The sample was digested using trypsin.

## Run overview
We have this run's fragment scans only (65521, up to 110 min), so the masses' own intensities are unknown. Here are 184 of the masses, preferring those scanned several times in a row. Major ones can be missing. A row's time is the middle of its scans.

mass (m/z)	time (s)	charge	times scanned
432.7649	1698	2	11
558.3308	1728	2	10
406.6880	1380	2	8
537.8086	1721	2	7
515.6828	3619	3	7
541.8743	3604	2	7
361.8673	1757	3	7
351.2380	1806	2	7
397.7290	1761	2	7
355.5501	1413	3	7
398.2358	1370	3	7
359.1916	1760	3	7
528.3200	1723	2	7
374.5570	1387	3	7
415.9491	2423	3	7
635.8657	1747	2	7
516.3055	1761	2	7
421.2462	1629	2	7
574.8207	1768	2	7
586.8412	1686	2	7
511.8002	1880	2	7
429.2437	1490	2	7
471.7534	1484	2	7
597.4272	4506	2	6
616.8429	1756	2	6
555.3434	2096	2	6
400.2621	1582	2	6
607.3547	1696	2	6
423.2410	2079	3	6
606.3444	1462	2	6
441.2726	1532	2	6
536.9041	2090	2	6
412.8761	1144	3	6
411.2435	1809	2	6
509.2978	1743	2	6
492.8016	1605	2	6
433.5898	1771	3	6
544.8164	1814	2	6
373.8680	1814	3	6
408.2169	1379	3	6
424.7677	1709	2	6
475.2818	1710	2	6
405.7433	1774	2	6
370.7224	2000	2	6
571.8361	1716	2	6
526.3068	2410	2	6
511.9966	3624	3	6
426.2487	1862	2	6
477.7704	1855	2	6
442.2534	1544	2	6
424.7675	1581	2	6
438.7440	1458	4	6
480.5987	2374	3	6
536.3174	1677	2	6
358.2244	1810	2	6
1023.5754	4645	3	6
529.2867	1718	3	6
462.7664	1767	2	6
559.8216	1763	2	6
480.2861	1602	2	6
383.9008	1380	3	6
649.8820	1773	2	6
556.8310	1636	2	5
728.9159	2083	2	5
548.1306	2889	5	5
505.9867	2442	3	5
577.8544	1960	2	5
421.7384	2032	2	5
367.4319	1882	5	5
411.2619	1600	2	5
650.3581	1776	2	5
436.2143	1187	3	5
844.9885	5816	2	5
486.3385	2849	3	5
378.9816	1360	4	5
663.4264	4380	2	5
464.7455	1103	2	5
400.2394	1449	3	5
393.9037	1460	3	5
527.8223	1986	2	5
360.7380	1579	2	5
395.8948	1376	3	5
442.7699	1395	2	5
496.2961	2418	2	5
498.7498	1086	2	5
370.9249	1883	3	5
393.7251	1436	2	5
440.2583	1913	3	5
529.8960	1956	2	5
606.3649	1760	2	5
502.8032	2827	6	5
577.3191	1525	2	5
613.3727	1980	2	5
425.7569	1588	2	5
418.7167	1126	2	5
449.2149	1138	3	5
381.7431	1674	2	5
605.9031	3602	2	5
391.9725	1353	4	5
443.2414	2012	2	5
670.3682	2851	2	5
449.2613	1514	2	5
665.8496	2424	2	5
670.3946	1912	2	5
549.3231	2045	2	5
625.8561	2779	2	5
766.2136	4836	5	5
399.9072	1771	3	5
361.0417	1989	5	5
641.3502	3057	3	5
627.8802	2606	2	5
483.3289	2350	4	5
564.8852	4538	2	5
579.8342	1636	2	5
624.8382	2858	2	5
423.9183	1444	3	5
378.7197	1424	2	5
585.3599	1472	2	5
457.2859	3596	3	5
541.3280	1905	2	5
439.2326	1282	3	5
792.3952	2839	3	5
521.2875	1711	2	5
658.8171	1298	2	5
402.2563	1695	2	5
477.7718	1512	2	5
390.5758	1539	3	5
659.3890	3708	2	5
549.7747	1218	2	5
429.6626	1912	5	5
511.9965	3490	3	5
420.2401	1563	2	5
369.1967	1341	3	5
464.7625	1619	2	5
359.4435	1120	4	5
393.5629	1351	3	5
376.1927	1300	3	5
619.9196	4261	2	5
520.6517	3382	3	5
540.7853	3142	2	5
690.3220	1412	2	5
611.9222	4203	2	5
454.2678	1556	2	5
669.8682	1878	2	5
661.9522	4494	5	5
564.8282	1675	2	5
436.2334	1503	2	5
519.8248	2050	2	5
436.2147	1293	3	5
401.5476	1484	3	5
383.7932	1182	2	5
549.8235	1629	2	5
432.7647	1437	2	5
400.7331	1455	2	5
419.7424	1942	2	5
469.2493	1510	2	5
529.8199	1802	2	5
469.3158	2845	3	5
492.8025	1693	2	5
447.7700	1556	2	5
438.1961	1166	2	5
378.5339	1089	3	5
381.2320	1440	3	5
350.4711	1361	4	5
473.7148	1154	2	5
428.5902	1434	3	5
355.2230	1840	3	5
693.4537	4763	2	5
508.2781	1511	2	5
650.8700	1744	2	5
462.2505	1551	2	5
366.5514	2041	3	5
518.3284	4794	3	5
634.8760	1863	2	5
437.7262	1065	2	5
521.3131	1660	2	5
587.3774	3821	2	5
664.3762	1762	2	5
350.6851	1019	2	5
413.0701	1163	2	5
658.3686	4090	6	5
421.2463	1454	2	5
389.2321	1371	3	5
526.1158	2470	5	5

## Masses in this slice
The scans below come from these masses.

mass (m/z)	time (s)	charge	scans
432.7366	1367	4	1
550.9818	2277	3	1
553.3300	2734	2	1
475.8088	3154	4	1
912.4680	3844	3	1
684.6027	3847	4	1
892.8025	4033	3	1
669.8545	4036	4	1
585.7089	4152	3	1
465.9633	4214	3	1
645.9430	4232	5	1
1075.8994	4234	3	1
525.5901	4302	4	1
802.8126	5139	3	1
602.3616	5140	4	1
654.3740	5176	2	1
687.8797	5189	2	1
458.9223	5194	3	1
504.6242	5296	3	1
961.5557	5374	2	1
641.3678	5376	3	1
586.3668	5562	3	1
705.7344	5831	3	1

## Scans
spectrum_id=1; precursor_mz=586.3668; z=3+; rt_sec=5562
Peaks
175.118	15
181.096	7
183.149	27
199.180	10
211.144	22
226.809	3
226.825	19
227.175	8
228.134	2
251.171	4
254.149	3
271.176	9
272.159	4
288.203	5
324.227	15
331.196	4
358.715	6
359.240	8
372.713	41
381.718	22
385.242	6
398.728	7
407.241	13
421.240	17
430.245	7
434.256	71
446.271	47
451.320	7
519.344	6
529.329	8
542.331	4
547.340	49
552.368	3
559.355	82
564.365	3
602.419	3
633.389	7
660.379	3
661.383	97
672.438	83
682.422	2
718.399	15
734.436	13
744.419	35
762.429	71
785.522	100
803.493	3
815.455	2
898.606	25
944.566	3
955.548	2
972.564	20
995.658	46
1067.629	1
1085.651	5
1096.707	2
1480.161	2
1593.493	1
Matched peaks: 175.118 y(1), 288.203 y(2), 359.240 y(3), 446.271 y(4), 559.355 y(5), 672.438 y(6), 785.522 y(7), 898.606 y(8), 995.658 y(9), 1096.707 y(10), 434.256 b(1), 547.340 b(2), 661.383 b(3), 762.429 b(4), 972.564 b(6), 1085.651 b(7), 271.176 y(2)-NH3, 542.331 y(5)-NH3, 529.329 b(2)-H2O, 744.419 b(4)-H2O, 955.548 b(6)-NH3, 519.344 a(2), 633.389 a(3), 734.436 a(4), 944.566 a(6), 183.149 internal-PI-CO, 199.180 internal-IL-CO, 211.144 internal-PI, 227.175 internal-IL, 228.134 internal-IN, 254.149 internal-LSA-H2O, 272.159 internal-LSA, 324.227 internal-PIL, 385.242 internal-ILSA
Potential peptides:
- [+304.2071]-EINTPILILSALR (90%)
- [+304.2071]-EVQTPILILSALR (10%)

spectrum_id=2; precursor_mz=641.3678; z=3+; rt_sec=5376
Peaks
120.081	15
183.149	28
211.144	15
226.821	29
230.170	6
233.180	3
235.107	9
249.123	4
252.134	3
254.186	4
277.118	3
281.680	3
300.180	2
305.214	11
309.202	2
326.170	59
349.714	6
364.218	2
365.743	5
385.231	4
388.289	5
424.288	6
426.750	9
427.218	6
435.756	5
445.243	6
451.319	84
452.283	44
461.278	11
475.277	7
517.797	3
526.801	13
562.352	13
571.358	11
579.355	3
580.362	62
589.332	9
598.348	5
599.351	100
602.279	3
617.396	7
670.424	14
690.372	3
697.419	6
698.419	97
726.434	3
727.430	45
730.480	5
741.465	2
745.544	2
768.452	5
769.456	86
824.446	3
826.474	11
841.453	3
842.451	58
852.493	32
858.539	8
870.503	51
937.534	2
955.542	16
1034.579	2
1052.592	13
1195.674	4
Matched peaks: 451.319 y(1), 580.362 y(2), 727.430 y(3), 364.218 y(3)(2+), 842.451 y(4), 955.542 y(5), 1052.592 y(6), 526.801 y(6)(2+), 452.283 b(1), 599.351 b(2), 698.419 b(3), 769.456 b(4), 870.503 b(5), 1195.674 b(8), 562.352 y(2)-H2O, 281.680 y(2)-H2O(2+), 824.446 y(4)-H2O, 937.534 y(5)-H2O, 1034.579 y(6)-H2O, 517.797 y(6)-H2O(2+), 852.493 b(5)-H2O, 424.288 a(1), 571.358 a(2), 670.424 a(3), 741.465 a(4), 183.149 internal-PL-CO, 211.144 internal-PL, 249.123 internal-FE-CO, 277.118 internal-FE, 326.170 internal-PLD, 427.218 internal-TPLD, 602.279 internal-PLDFE, 120.081 F immonium, 305.214 cleaved tag
Potential peptides:
- [+304.2071]-FFVATPLDFEK[+304.2071] (99%)

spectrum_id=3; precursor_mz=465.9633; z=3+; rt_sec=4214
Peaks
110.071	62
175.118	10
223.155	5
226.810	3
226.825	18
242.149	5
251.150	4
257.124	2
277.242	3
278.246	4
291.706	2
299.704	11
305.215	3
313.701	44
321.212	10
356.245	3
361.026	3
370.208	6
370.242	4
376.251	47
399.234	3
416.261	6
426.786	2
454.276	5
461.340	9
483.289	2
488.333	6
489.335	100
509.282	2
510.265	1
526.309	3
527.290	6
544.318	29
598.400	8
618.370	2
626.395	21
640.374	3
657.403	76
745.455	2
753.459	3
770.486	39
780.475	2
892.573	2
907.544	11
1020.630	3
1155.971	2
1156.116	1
Matched peaks: 175.118 y(1), 416.261 y(3), 544.318 y(4), 657.403 y(5), 770.486 y(6), 907.544 y(7), 454.276 y(7)(2+), 1020.630 y(8), 376.251 b(1), 489.335 b(2), 626.395 b(3), 313.701 b(3)(2+), 370.242 b(4)(2+), 426.786 b(5)(2+), 399.234 y(3)-NH3, 526.309 y(4)-H2O, 527.290 y(4)-NH3, 640.374 y(5)-NH3, 753.459 y(6)-NH3, 461.340 a(2), 598.400 a(3), 223.155 internal-LH-CO, 242.149 internal-LQ, 251.150 internal-LH, 257.124 internal-QQ, 370.208 internal-LQQ, 483.289 internal-ILQQ, 110.071 H immonium, 305.215 cleaved tag
Potential peptides:
- [+304.2071]-ALHILQQLR (99%)

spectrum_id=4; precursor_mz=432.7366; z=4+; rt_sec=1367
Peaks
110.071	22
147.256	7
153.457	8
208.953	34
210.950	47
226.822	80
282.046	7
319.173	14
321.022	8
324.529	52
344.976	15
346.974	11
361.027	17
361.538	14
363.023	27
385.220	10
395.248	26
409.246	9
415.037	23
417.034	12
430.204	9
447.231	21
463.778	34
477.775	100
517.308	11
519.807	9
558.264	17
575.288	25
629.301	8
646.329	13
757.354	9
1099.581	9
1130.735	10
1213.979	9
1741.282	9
Matched peaks: 319.173 y(3), 447.231 y(4), 575.288 y(5), 646.329 y(6), 409.246 b(5)(2+), 477.775 b(6)(2+), 361.538 b(7)(3+), 385.220 b(8)(3+), 430.204 y(4)-NH3, 558.264 y(5)-NH3, 629.301 y(6)-NH3, 757.354 y(7)-NH3, 110.071 H immonium
Potential peptides:
- [+304.2071]-IDRGAHQAQQSGR (95%)

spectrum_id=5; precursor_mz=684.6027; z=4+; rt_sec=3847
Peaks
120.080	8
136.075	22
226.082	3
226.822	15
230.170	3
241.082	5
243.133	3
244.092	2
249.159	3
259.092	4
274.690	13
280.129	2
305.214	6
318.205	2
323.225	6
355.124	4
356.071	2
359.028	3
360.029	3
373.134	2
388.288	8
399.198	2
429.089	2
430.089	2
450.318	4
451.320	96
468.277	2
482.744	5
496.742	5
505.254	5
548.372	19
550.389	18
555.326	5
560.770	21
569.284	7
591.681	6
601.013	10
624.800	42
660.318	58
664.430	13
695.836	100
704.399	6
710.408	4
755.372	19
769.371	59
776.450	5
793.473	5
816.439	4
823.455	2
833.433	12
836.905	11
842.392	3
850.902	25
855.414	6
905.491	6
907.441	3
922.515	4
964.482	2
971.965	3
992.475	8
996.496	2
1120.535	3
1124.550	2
Matched peaks: 451.320 y(1), 550.389 y(2), 664.430 y(3), 793.473 y(4), 922.515 y(5), 468.277 b(1), 855.414 b(5), 992.475 b(6), 496.742 b(6)(2+), 1120.535 b(7), 560.770 b(7)(2+), 624.800 b(8)(2+), 660.318 b(9)(2+), 695.836 b(10)(2+), 769.371 b(11)(2+), 850.902 b(12)(2+), 907.441 b(13)(2+), 971.965 b(14)(2+), 776.450 y(4)-NH3, 905.491 y(5)-NH3, 842.392 b(12)-NH3(2+), 964.482 a(6), 226.082 internal-EN-H2O, 241.082 internal-EE-H2O, 243.133 internal-IE, 244.092 internal-EN, 259.092 internal-EE, 355.124 internal-EEN-H2O, 373.134 internal-EEN, 399.198 internal-QQAA, 120.080 F immonium, 136.075 Y immonium, 305.214 cleaved tag
Potential peptides:
- [+304.2071]-YGENSHQQAAFYIEENVK[+304.2071] (99%)
Likely interfering peptide: [+304.2071]-NLDGEYQLYDSK[+304.2071], charge 3, m/z 685.03; its peaks: 816.439 y(4), 833.433 b(5), 996.496 b(6), 1124.550 b(7)

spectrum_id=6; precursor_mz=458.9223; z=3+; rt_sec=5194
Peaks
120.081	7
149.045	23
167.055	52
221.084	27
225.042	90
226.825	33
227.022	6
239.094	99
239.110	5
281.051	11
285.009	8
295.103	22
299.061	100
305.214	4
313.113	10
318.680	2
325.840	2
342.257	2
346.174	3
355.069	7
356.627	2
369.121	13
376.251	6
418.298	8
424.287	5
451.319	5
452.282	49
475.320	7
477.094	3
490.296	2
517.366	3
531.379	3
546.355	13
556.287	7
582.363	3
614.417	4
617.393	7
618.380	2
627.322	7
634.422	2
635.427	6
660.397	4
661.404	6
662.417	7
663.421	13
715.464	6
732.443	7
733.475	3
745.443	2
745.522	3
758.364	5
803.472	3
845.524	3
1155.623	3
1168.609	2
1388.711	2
Matched peaks: 556.287 y(4), 627.322 y(5), 758.364 y(6), 376.251 b(1), 475.320 b(2), 546.355 b(3), 617.393 b(4), 120.081 F immonium, 305.214 cleaved tag
Potential peptides:
- [+304.2071]-AVAAMASFFR (90%)

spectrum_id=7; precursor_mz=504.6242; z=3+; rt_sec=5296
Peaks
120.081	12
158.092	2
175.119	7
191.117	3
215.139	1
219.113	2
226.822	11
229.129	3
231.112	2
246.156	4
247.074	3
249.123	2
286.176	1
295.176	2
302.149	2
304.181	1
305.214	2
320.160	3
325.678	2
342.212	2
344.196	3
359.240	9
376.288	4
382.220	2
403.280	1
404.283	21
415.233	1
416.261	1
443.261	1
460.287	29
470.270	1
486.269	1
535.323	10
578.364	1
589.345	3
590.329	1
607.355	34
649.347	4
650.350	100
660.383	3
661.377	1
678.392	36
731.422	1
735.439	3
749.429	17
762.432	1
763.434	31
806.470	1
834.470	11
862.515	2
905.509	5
Matched peaks: 175.119 y(1), 246.156 y(2), 359.240 y(3), 460.287 y(4), 607.355 y(5), 304.181 y(5)(2+), 678.392 y(6), 749.429 y(7), 862.515 y(8), 404.283 b(1), 535.323 b(2), 650.350 b(3), 763.434 b(4), 834.470 b(5), 905.509 b(6), 158.092 y(1)-NH3, 229.129 y(2)-NH3, 342.212 y(3)-NH3, 443.261 y(4)-NH3, 589.345 y(5)-H2O, 590.329 y(5)-NH3, 295.176 y(5)-H2O(2+), 660.383 y(6)-H2O, 731.422 y(7)-H2O, 376.288 a(1), 735.439 a(4), 191.117 internal-AF-CO, 215.139 internal-TL, 219.113 internal-AF, 231.112 internal-FT-H2O, 247.074 internal-MD, 249.123 internal-FT, 286.176 internal-TLA, 302.149 internal-AFT-H2O, 320.160 internal-AFT, 120.081 F immonium, 305.214 cleaved tag
Potential peptides:
- [+304.2071]-VMDLAAFTLAR (99%)

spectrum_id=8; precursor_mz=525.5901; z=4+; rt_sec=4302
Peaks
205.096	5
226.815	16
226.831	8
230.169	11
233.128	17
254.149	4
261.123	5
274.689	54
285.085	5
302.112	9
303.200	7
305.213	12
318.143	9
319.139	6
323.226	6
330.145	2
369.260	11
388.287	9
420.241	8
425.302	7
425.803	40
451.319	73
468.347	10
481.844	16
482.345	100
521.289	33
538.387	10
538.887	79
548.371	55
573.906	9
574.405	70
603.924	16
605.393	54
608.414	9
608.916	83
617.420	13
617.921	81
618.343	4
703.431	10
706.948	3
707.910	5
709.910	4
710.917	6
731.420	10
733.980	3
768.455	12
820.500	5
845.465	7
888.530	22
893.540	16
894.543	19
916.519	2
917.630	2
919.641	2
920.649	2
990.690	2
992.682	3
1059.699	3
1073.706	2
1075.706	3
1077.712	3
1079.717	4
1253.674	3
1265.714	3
Matched peaks: 451.319 y(1), 548.371 y(2), 274.689 y(2)(2+), 605.393 y(3), 303.200 y(3)(2+), 768.455 y(4), 369.260 b(1)(2+), 425.803 b(2)(2+), 482.345 b(3)(2+), 538.887 b(4)(2+), 574.405 b(5)(2+), 617.921 b(6)(2+), 608.916 b(6)-H2O(2+), 233.128 internal-PY-CO, 261.123 internal-PY, 318.143 internal-PYG, 305.213 cleaved tag
Potential peptides:
- [+304.2071]-K[+304.2071]LLLASPYGPK[+304.2071] (99%)

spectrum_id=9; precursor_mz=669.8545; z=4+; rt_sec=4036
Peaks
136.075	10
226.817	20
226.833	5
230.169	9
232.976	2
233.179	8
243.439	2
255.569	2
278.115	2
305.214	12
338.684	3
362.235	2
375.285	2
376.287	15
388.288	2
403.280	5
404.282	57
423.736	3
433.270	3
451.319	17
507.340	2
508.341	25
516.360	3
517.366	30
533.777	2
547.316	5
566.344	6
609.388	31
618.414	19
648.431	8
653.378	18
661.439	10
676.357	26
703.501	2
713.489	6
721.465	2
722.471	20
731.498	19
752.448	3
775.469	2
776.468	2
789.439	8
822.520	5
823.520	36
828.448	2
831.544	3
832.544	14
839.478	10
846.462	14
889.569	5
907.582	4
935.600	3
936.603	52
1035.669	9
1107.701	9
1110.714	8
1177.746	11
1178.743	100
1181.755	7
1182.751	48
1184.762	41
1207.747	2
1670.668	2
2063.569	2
Matched peaks: 451.319 y(1), 566.344 y(2), 653.378 y(3), 752.448 y(4), 839.478 y(5), 362.235 b(1), 433.270 b(2), 547.316 b(3), 676.357 b(4), 789.439 b(5), 846.462 b(6), 828.448 b(6)-H2O, 136.075 Y immonium, 305.214 cleaved tag
Potential peptides:
- [+304.2071]-GANEIGYGAADTVNSISVSDK[+304.2071] (99%)
Likely interfering peptide: [+304.2071]-VITLTGK[+304.2071], charge 2, m/z 670.44; its peaks: 508.341 y(2), 517.366 b(2), 609.388 y(3), 618.414 b(3), 722.471 y(4), 731.498 b(4), 823.520 y(5), 832.544 b(5), 889.569 b(6), 936.603 y(6)

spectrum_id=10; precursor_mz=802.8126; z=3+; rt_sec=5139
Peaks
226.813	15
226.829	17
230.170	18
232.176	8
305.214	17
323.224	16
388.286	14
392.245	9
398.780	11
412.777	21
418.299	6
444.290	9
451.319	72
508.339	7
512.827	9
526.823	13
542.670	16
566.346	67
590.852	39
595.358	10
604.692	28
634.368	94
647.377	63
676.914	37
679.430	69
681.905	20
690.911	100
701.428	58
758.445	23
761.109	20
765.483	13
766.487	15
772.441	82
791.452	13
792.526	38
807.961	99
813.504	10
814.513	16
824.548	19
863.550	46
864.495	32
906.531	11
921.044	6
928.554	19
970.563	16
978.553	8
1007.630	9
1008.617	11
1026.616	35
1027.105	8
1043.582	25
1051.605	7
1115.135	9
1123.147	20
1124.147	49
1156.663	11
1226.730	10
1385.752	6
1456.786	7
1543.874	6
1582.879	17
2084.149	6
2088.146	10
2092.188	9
Matched peaks: 451.319 y(1), 566.346 y(2), 679.430 y(3), 863.550 y(5), 1026.616 y(6), 1226.730 y(8), 1582.879 y(11), 392.245 b(1), 824.548 b(2), 412.777 b(2)(2+), 526.823 b(4)(2+), 590.852 b(5)(2+), 634.368 b(6)(2+), 690.911 b(7)(2+), 1543.874 b(8), 772.441 b(8)(2+), 807.961 b(9)(2+), 864.495 b(10)(2+), 921.044 b(11)(2+), 978.553 b(12)(2+), 681.905 b(7)-H2O(2+), 305.214 cleaved tag
Potential peptides:
- [+304.2071]-SK[+304.2071]PMQSLYALLDK[+304.2071] (99%)

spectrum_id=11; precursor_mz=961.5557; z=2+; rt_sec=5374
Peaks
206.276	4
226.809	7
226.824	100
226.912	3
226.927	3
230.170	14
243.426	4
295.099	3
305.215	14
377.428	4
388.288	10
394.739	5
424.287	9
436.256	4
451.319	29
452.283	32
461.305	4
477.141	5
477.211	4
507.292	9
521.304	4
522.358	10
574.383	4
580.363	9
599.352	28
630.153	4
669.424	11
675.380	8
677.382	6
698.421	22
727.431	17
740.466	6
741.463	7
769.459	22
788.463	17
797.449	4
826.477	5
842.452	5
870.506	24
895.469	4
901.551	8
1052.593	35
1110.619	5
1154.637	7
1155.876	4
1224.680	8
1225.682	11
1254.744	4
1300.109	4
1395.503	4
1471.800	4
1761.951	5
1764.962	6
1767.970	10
Same neutral mass as scan 2, in a different charge state and at about the same time. Recurring here: scan 2's b(3), b(4), b(5), y(1), y(2), y(3), y(4) and y(6).
Matched peaks: 451.319 y(1), 580.363 y(2), 727.431 y(3), 842.452 y(4), 1052.593 y(6), 1224.680 y(8), 452.283 b(1), 599.352 b(2), 698.421 b(3), 769.459 b(4), 870.506 b(5), 424.287 a(1), 741.463 a(4), 305.215 cleaved tag, 1225.682 y(8) iso1
Potential peptides:
- [+304.2071]-FFVATPLDFEK[+304.2071] (90%)

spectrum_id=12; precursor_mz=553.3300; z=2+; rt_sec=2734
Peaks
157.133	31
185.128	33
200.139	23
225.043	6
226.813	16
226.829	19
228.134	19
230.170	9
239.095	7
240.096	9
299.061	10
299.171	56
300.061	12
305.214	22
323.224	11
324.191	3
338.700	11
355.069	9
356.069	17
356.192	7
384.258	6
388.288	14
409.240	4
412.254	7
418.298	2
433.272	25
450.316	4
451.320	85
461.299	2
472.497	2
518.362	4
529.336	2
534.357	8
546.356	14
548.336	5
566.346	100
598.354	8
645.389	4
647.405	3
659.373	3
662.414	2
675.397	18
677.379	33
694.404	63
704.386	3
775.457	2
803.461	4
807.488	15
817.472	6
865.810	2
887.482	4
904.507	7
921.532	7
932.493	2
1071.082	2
Matched peaks: 451.320 y(1), 566.346 y(2), 694.404 y(3), 807.488 y(4), 921.532 y(5), 185.128 b(2), 299.171 b(3), 412.254 b(4), 548.336 y(2)-H2O, 677.379 y(3)-NH3, 904.507 y(5)-NH3, 157.133 a(2), 384.258 a(4), 200.139 internal-LN-CO, 228.134 internal-LN, 356.192 internal-NLQ, 305.214 cleaved tag
Potential peptides:
- ALNLQDK[+304.2071] (98%)

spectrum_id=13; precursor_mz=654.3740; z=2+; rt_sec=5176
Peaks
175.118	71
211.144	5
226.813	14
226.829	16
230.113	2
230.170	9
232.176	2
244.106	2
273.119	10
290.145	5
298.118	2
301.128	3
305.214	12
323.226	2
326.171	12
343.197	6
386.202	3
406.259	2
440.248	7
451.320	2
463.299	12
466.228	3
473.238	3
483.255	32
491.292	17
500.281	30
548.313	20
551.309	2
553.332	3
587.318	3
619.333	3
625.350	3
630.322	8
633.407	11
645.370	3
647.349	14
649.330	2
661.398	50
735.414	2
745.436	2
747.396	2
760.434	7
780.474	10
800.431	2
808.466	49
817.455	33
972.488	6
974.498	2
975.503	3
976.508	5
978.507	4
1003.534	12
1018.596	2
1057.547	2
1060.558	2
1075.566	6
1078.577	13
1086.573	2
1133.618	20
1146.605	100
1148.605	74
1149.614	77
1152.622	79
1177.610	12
Matched peaks: 175.118 y(1), 290.145 y(2), 500.281 y(4), 647.349 y(5), 760.434 y(6), 817.455 y(7), 491.292 b(1), 548.313 b(2), 661.398 b(3), 808.466 b(4), 1018.596 b(6), 1133.618 b(7), 273.119 y(2)-NH3, 386.202 y(3)-NH3, 483.255 y(4)-NH3, 630.322 y(5)-NH3, 800.431 y(7)-NH3, 463.299 a(1), 633.407 a(3), 780.474 a(4), 645.370 precursor-H2O(2+), 211.144 internal-PL, 326.171 internal-PLD, 473.238 internal-FPLD, 305.214 cleaved tag
Potential peptides:
- [+304.2071]-WGLFPLDR (99%)

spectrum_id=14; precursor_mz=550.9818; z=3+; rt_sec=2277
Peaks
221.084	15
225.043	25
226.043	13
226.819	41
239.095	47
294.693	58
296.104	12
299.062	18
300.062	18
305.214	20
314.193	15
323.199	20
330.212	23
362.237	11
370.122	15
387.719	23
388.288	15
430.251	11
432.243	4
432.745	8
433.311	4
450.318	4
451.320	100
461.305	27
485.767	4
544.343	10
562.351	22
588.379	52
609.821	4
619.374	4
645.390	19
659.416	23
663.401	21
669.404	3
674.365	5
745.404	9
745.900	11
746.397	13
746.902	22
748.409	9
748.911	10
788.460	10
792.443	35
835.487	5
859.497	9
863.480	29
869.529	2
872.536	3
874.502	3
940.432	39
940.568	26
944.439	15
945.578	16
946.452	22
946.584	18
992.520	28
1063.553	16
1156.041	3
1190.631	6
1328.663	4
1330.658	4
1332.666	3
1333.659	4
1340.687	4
Matched peaks: 451.320 y(1), 588.379 y(2), 294.693 y(2)(2+), 659.416 y(3), 330.212 y(3)(2+), 788.460 y(4), 859.497 y(5), 430.251 y(5)(2+), 1190.631 y(8), 362.237 b(1), 461.305 b(2), 562.351 b(3), 663.401 b(4), 792.443 b(5), 863.480 b(6), 992.520 b(7), 1063.553 b(8), 485.767 y(6)-H2O(2+), 544.343 b(3)-H2O, 645.390 b(4)-H2O, 433.311 a(2), 835.487 a(6), 305.214 cleaved tag
Potential peptides:
- [+304.2071]-GVTTEAEAHK[+304.2071] (99%)

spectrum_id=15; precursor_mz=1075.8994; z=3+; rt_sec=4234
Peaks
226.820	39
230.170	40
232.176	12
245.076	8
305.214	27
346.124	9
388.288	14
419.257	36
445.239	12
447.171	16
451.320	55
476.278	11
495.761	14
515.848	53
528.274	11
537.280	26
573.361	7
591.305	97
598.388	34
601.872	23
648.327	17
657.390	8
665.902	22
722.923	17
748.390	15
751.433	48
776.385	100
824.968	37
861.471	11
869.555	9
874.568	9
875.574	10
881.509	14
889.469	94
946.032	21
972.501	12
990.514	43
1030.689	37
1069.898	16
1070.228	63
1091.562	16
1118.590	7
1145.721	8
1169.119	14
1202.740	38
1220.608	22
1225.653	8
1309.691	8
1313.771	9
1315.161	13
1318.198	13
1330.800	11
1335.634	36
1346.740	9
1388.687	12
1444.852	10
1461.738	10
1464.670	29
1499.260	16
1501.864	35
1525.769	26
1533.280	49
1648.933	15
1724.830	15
Matched peaks: 451.320 y(1), 598.388 y(2), 1030.689 y(3), 515.848 y(3)(2+), 1145.721 y(4), 573.361 y(4)(2+), 1202.740 y(5), 601.872 y(5)(2+), 1330.800 y(6), 665.902 y(6)(2+), 1444.852 y(7), 722.923 y(7)(2+), 1501.864 y(8), 751.433 y(8)(2+), 1648.933 y(9), 824.968 y(9)(2+), 881.509 y(10)(2+), 946.032 y(11)(2+), 1118.590 y(14)(2+), 1169.119 y(15)(2+), 1225.653 y(16)(2+), 1318.198 y(18)(2+), 419.257 b(1), 476.278 b(2), 591.305 b(3), 648.327 b(4), 776.385 b(5), 889.469 b(6), 990.514 b(7), 1091.562 b(8), 1220.608 b(9), 1335.634 b(10), 1464.670 b(11), 1724.830 b(13), 1313.771 y(6)-NH3, 657.390 y(6)-NH3(2+), 1309.691 y(18)-NH3(2+), 972.501 b(7)-H2O, 748.390 a(5), 861.471 a(6), 1069.898 precursor-H2O(3+), 1070.228 precursor-NH3(3+), 245.076 internal-ED, 346.124 internal-TED, 447.171 internal-TTED, 305.214 cleaved tag
Potential peptides:
- [+304.2071]-NGDGQITTEDELFGNQGDK[+304.2071]FK[+304.2071] (99%)

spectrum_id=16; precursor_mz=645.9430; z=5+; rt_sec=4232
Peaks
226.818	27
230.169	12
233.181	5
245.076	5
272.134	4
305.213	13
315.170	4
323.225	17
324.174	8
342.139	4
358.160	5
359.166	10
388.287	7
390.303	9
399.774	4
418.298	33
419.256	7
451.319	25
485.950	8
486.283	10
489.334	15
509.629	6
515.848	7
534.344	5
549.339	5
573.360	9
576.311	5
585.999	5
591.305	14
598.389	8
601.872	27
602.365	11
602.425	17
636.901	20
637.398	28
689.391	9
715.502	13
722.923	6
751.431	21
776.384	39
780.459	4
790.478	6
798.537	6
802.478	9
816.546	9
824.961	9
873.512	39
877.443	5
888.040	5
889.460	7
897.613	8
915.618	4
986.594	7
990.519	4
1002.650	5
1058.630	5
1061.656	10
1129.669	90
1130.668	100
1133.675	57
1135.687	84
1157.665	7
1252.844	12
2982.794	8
The same neutral mass as scan 15, in a different charge state and at about the same time. Shared peaks include scan 15's y(1), y(2), y(3)(2+), y(4)(2+), y(5)(2+), y(7)(2+), y(8)(2+) and y(9)(2+).
Matched peaks: 451.319 y(1), 598.389 y(2), 515.848 y(3)(2+), 573.360 y(4)(2+), 601.872 y(5)(2+), 722.923 y(7)(2+), 751.431 y(8)(2+), 824.961 y(9)(2+), 419.256 b(1), 591.305 b(3), 776.384 b(5), 889.460 b(6), 990.519 b(7), 305.213 cleaved tag
Potential peptides:
- [+304.2071]-NGDGQITTEDELFGNQGDK[+304.2071]FK[+304.2071] (99%)
Likely interfering peptide: [+304.2071]-IAILTVSNR, charge 2, m/z 645.91; its peaks: 489.334 b(2), 576.311 y(5), 689.391 y(6), 715.502 b(4), 802.478 y(7), 816.546 b(5), 873.512 y(8), 915.618 b(6), 1002.650 b(7)

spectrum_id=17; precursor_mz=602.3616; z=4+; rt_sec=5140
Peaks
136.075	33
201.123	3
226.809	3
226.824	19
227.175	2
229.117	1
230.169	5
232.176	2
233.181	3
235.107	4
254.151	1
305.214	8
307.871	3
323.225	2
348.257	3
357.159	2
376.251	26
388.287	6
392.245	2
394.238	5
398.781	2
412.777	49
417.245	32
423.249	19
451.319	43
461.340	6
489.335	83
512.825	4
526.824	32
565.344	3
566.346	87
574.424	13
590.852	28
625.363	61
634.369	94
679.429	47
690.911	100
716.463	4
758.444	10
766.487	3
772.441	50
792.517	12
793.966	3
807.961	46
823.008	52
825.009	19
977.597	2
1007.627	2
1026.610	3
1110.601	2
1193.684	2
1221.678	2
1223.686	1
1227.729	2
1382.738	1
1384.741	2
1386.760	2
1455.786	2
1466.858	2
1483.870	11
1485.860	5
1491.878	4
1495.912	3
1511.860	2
Same neutral mass as scan 10, in a different charge state and at about the same time. Shared peaks include scan 10's b(6)(2+), b(7)(2+), b(8)(2+), b(9)(2+), y(1), y(2), y(3) and y(6).
Matched peaks: 451.319 y(1), 566.346 y(2), 679.429 y(3), 792.517 y(4), 1026.610 y(6), 392.245 b(1), 412.777 b(2)(2+), 526.824 b(4)(2+), 590.852 b(5)(2+), 634.369 b(6)(2+), 690.911 b(7)(2+), 772.441 b(8)(2+), 807.961 b(9)(2+), 625.363 b(6)-H2O(2+), 201.123 internal-SL, 227.175 internal-LL, 229.117 internal-LD, 235.107 internal-YA, 357.159 internal-PMQ, 136.075 Y immonium, 305.214 cleaved tag
Potential peptides:
- [+304.2071]-SK[+304.2071]PMQSLYALLDK[+304.2071] (99%)

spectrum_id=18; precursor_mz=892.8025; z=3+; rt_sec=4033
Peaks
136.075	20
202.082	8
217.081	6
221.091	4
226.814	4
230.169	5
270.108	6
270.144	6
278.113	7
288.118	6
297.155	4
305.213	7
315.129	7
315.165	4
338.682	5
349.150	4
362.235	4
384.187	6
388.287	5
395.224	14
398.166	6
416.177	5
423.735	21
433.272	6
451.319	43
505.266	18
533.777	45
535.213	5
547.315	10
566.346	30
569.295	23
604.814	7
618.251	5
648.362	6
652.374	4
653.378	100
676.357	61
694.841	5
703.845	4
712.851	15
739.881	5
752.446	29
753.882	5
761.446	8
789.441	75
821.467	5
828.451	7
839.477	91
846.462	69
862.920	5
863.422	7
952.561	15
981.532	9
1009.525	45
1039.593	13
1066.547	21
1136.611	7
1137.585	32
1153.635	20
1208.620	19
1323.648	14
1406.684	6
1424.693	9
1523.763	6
Same neutral mass as scan 9, at another charge and at about the same time. The peaks in common include scan 9's b(4), b(5), b(6), y(1), y(2), y(3), y(4) and y(5).
Matched peaks: 451.319 y(1), 566.346 y(2), 653.378 y(3), 752.446 y(4), 839.477 y(5), 952.561 y(6), 1039.593 y(7), 1153.635 y(8), 362.235 b(1), 433.272 b(2), 547.315 b(3), 676.357 b(4), 789.441 b(5), 846.462 b(6), 1009.525 b(7), 1066.547 b(8), 1137.585 b(9), 1208.620 b(10), 1323.648 b(11), 1424.693 b(12), 1523.763 b(13), 821.467 y(5)-H2O, 1136.611 y(8)-NH3, 828.451 b(6)-H2O, 1406.684 b(12)-H2O, 648.362 a(4), 761.446 a(5), 981.532 a(7), 202.082 internal-NS, 217.081 internal-DT, 221.091 internal-GY, 270.108 internal-ADT-H2O, 278.113 internal-GYG, 288.118 internal-ADT, 297.155 internal-TVN-H2O, 315.129 internal-ANE, 315.165 internal-TVN, 349.150 internal-GYGA, 136.075 Y immonium, 305.213 cleaved tag
Potential peptides:
- [+304.2071]-GANEIGYGAADTVNSISVSDK[+304.2071] (99%)

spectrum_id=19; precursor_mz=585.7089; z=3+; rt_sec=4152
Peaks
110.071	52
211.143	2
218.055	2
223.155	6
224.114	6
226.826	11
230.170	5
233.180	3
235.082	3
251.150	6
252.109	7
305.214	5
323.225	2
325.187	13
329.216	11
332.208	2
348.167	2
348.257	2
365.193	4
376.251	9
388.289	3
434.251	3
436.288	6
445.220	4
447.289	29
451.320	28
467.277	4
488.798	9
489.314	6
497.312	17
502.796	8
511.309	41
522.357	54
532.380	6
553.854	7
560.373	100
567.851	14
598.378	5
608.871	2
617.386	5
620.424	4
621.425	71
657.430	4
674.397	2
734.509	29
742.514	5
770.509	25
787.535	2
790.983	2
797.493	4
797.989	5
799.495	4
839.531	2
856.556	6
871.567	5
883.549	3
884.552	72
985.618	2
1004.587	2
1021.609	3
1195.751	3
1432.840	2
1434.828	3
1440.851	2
Matched peaks: 451.320 y(1), 522.357 y(2), 621.425 y(3), 734.509 y(4), 871.567 y(5), 436.288 y(5)(2+), 985.618 y(6), 1195.751 y(8), 598.378 y(8)(2+), 376.251 b(1), 447.289 b(2), 560.373 b(3), 657.430 b(4), 770.509 b(5), 884.552 b(6), 1021.609 b(7), 511.309 b(7)(2+), 567.851 b(8)(2+), 617.386 b(9)(2+), 1004.587 b(7)-NH3, 502.796 b(7)-NH3(2+), 608.871 b(9)-NH3(2+), 348.257 a(1), 532.380 a(3), 742.514 a(5), 856.556 a(6), 211.143 internal-LP, 223.155 internal-HL-CO, 224.114 internal-NH-CO, 251.150 internal-HL, 252.109 internal-NH, 325.187 internal-PLN, 365.193 internal-LNH, 674.397 internal-PLNHLV, 110.071 H immonium, 305.214 cleaved tag
Potential peptides:
- [+304.2071]-AALPLNHLVAK[+304.2071] (99%)

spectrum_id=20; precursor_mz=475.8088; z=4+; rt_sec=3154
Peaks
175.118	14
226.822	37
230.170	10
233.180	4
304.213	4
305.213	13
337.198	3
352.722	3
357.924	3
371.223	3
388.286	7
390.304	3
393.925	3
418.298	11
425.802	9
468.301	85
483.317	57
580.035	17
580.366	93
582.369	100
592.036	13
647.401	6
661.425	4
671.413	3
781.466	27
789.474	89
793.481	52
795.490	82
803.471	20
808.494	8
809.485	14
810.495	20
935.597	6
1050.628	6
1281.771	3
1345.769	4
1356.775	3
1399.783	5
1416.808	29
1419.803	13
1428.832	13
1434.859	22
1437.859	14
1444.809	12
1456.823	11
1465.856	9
Matched peaks: 175.118 y(1), 304.213 y(2)(2+), 935.597 y(5), 468.301 y(5)(2+), 1050.628 y(6), 418.298 b(1), 425.802 b(2)(2+), 483.317 b(3)(2+), 647.401 b(6)(2+), 352.722 y(3)-NH3(2+), 390.304 a(1), 305.213 cleaved tag
Potential peptides:
- [+304.2071]-LK[+304.2071]DLTNK[+304.2071]R (95%)

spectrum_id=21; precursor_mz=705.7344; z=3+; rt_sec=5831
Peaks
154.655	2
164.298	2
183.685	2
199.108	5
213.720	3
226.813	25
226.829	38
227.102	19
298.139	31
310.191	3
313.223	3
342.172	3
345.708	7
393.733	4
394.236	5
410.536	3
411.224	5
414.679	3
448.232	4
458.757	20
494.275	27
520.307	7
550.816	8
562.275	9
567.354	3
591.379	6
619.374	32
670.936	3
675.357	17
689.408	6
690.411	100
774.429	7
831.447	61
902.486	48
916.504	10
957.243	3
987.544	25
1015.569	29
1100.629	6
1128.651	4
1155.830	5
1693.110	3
Matched peaks: 448.232 y(4), 562.275 y(5), 675.357 y(6), 774.429 y(7), 831.447 y(8), 902.486 y(9), 1015.569 y(10), 1128.651 y(11), 520.307 b(3), 619.374 b(4), 690.411 b(5), 916.504 b(7), 987.544 b(8), 1100.629 b(9), 591.379 a(4), 199.108 internal-PE-CO, 227.102 internal-PE, 298.139 internal-APE, 411.224 internal-PEAI
Potential peptides:
- [+304.2071]-SAGVAPEAILAGVINAMAR (99%)

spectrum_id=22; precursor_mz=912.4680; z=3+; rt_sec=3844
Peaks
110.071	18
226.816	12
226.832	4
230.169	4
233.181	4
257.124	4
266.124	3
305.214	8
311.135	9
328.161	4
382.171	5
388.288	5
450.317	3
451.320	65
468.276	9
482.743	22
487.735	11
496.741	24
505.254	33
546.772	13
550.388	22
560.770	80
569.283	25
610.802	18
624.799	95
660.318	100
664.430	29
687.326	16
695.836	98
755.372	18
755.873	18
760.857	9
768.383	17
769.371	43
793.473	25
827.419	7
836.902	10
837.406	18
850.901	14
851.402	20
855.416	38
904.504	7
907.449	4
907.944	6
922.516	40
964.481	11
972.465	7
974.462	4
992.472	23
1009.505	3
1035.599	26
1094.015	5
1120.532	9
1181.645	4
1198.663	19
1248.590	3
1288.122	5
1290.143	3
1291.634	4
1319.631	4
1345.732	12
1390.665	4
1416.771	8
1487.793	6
Same neutral mass as scan 5, in a different charge state and at about the same time. Recurring here: scan 5's b(11)(2+), b(12)(2+), b(13)(2+), y(1), y(2), y(3), y(4) and y(5).
Matched peaks: 451.320 y(1), 550.388 y(2), 664.430 y(3), 793.473 y(4), 922.516 y(5), 1035.599 y(6), 1198.663 y(7), 1345.732 y(8), 1416.771 y(9), 1487.793 y(10), 468.276 b(1), 768.383 b(4), 855.416 b(5), 992.472 b(6), 496.741 b(6)(2+), 1120.532 b(7), 560.770 b(7)(2+), 1248.590 b(8), 624.799 b(8)(2+), 1319.631 b(9), 660.318 b(9)(2+), 1390.665 b(10), 695.836 b(10)(2+), 769.371 b(11)(2+), 850.901 b(12)(2+), 907.449 b(13)(2+), 904.504 y(5)-H2O, 1181.645 y(7)-NH3, 837.406 b(5)-H2O, 974.462 b(6)-H2O, 487.735 b(6)-H2O(2+), 687.326 b(10)-NH3(2+), 760.857 b(11)-NH3(2+), 827.419 a(5), 964.481 a(6), 1291.634 a(9), 257.124 internal-QQ, 266.124 internal-HQ, 328.161 internal-QQA, 110.071 H immonium, 305.214 cleaved tag, 851.402 b(12)(2+) iso1, 907.944 b(13)(2+) iso1
Potential peptides:
- [+304.2071]-YGENSHQQAAFYIEENVK[+304.2071] (99%)

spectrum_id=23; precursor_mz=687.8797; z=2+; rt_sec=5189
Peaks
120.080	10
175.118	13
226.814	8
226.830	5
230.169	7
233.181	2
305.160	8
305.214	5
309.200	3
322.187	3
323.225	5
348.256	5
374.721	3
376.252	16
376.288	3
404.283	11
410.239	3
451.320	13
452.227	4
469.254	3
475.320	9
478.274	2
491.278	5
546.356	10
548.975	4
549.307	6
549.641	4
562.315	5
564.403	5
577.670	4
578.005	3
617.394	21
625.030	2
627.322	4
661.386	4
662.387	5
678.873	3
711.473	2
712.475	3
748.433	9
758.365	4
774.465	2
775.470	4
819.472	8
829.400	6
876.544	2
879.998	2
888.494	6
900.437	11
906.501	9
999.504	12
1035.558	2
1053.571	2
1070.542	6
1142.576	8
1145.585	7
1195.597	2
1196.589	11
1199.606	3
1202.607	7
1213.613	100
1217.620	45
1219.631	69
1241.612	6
The same neutral mass as scan 6, in a different charge state and at about the same time. The peaks in common include that scan's b(1), b(2), b(3), b(4), y(5) and y(6).
Matched peaks: 175.118 y(1), 322.187 y(2), 469.254 y(3), 627.322 y(5), 758.365 y(6), 829.400 y(7), 900.437 y(8), 999.504 y(9), 376.252 b(1), 475.320 b(2), 546.356 b(3), 617.394 b(4), 748.433 b(5), 819.472 b(6), 906.501 b(7), 1053.571 b(8), 305.160 y(2)-NH3, 452.227 y(3)-NH3, 888.494 b(7)-H2O, 1035.558 b(8)-H2O, 348.256 a(1), 678.873 precursor-H2O(2+), 120.080 F immonium, 305.214 cleaved tag
Potential peptides:
- [+304.2071]-AVAAMASFFR (99%)

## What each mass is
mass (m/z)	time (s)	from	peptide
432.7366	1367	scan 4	[+304.2071]-IDRGAHQAQQSGR
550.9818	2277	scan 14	[+304.2071]-GVTTEAEAHK[+304.2071]
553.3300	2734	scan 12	ALNLQDK[+304.2071]
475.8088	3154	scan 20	[+304.2071]-LK[+304.2071]DLTNK[+304.2071]R
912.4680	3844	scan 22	[+304.2071]-YGENSHQQAAFYIEENVK[+304.2071]
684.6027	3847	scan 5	[+304.2071]-YGENSHQQAAFYIEENVK[+304.2071]
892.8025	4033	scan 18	[+304.2071]-GANEIGYGAADTVNSISVSDK[+304.2071]
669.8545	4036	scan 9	[+304.2071]-GANEIGYGAADTVNSISVSDK[+304.2071]
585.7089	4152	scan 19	[+304.2071]-AALPLNHLVAK[+304.2071]
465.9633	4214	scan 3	[+304.2071]-ALHILQQLR
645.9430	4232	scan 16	[+304.2071]-NGDGQITTEDELFGNQGDK[+304.2071]FK[+304.2071]
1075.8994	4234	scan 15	[+304.2071]-NGDGQITTEDELFGNQGDK[+304.2071]FK[+304.2071]
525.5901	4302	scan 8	[+304.2071]-K[+304.2071]LLLASPYGPK[+304.2071]
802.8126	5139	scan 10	[+304.2071]-SK[+304.2071]PMQSLYALLDK[+304.2071]
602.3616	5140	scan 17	[+304.2071]-SK[+304.2071]PMQSLYALLDK[+304.2071]
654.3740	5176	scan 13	[+304.2071]-WGLFPLDR
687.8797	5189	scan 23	[+304.2071]-AVAAMASFFR
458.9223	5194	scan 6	[+304.2071]-AVAAMASFFR
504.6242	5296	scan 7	[+304.2071]-VMDLAAFTLAR
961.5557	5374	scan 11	[+304.2071]-FFVATPLDFEK[+304.2071]
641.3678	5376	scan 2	[+304.2071]-FFVATPLDFEK[+304.2071]
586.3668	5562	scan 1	[+304.2071]-EINTPILILSALR
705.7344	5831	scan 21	[+304.2071]-SAGVAPEAILAGVINAMAR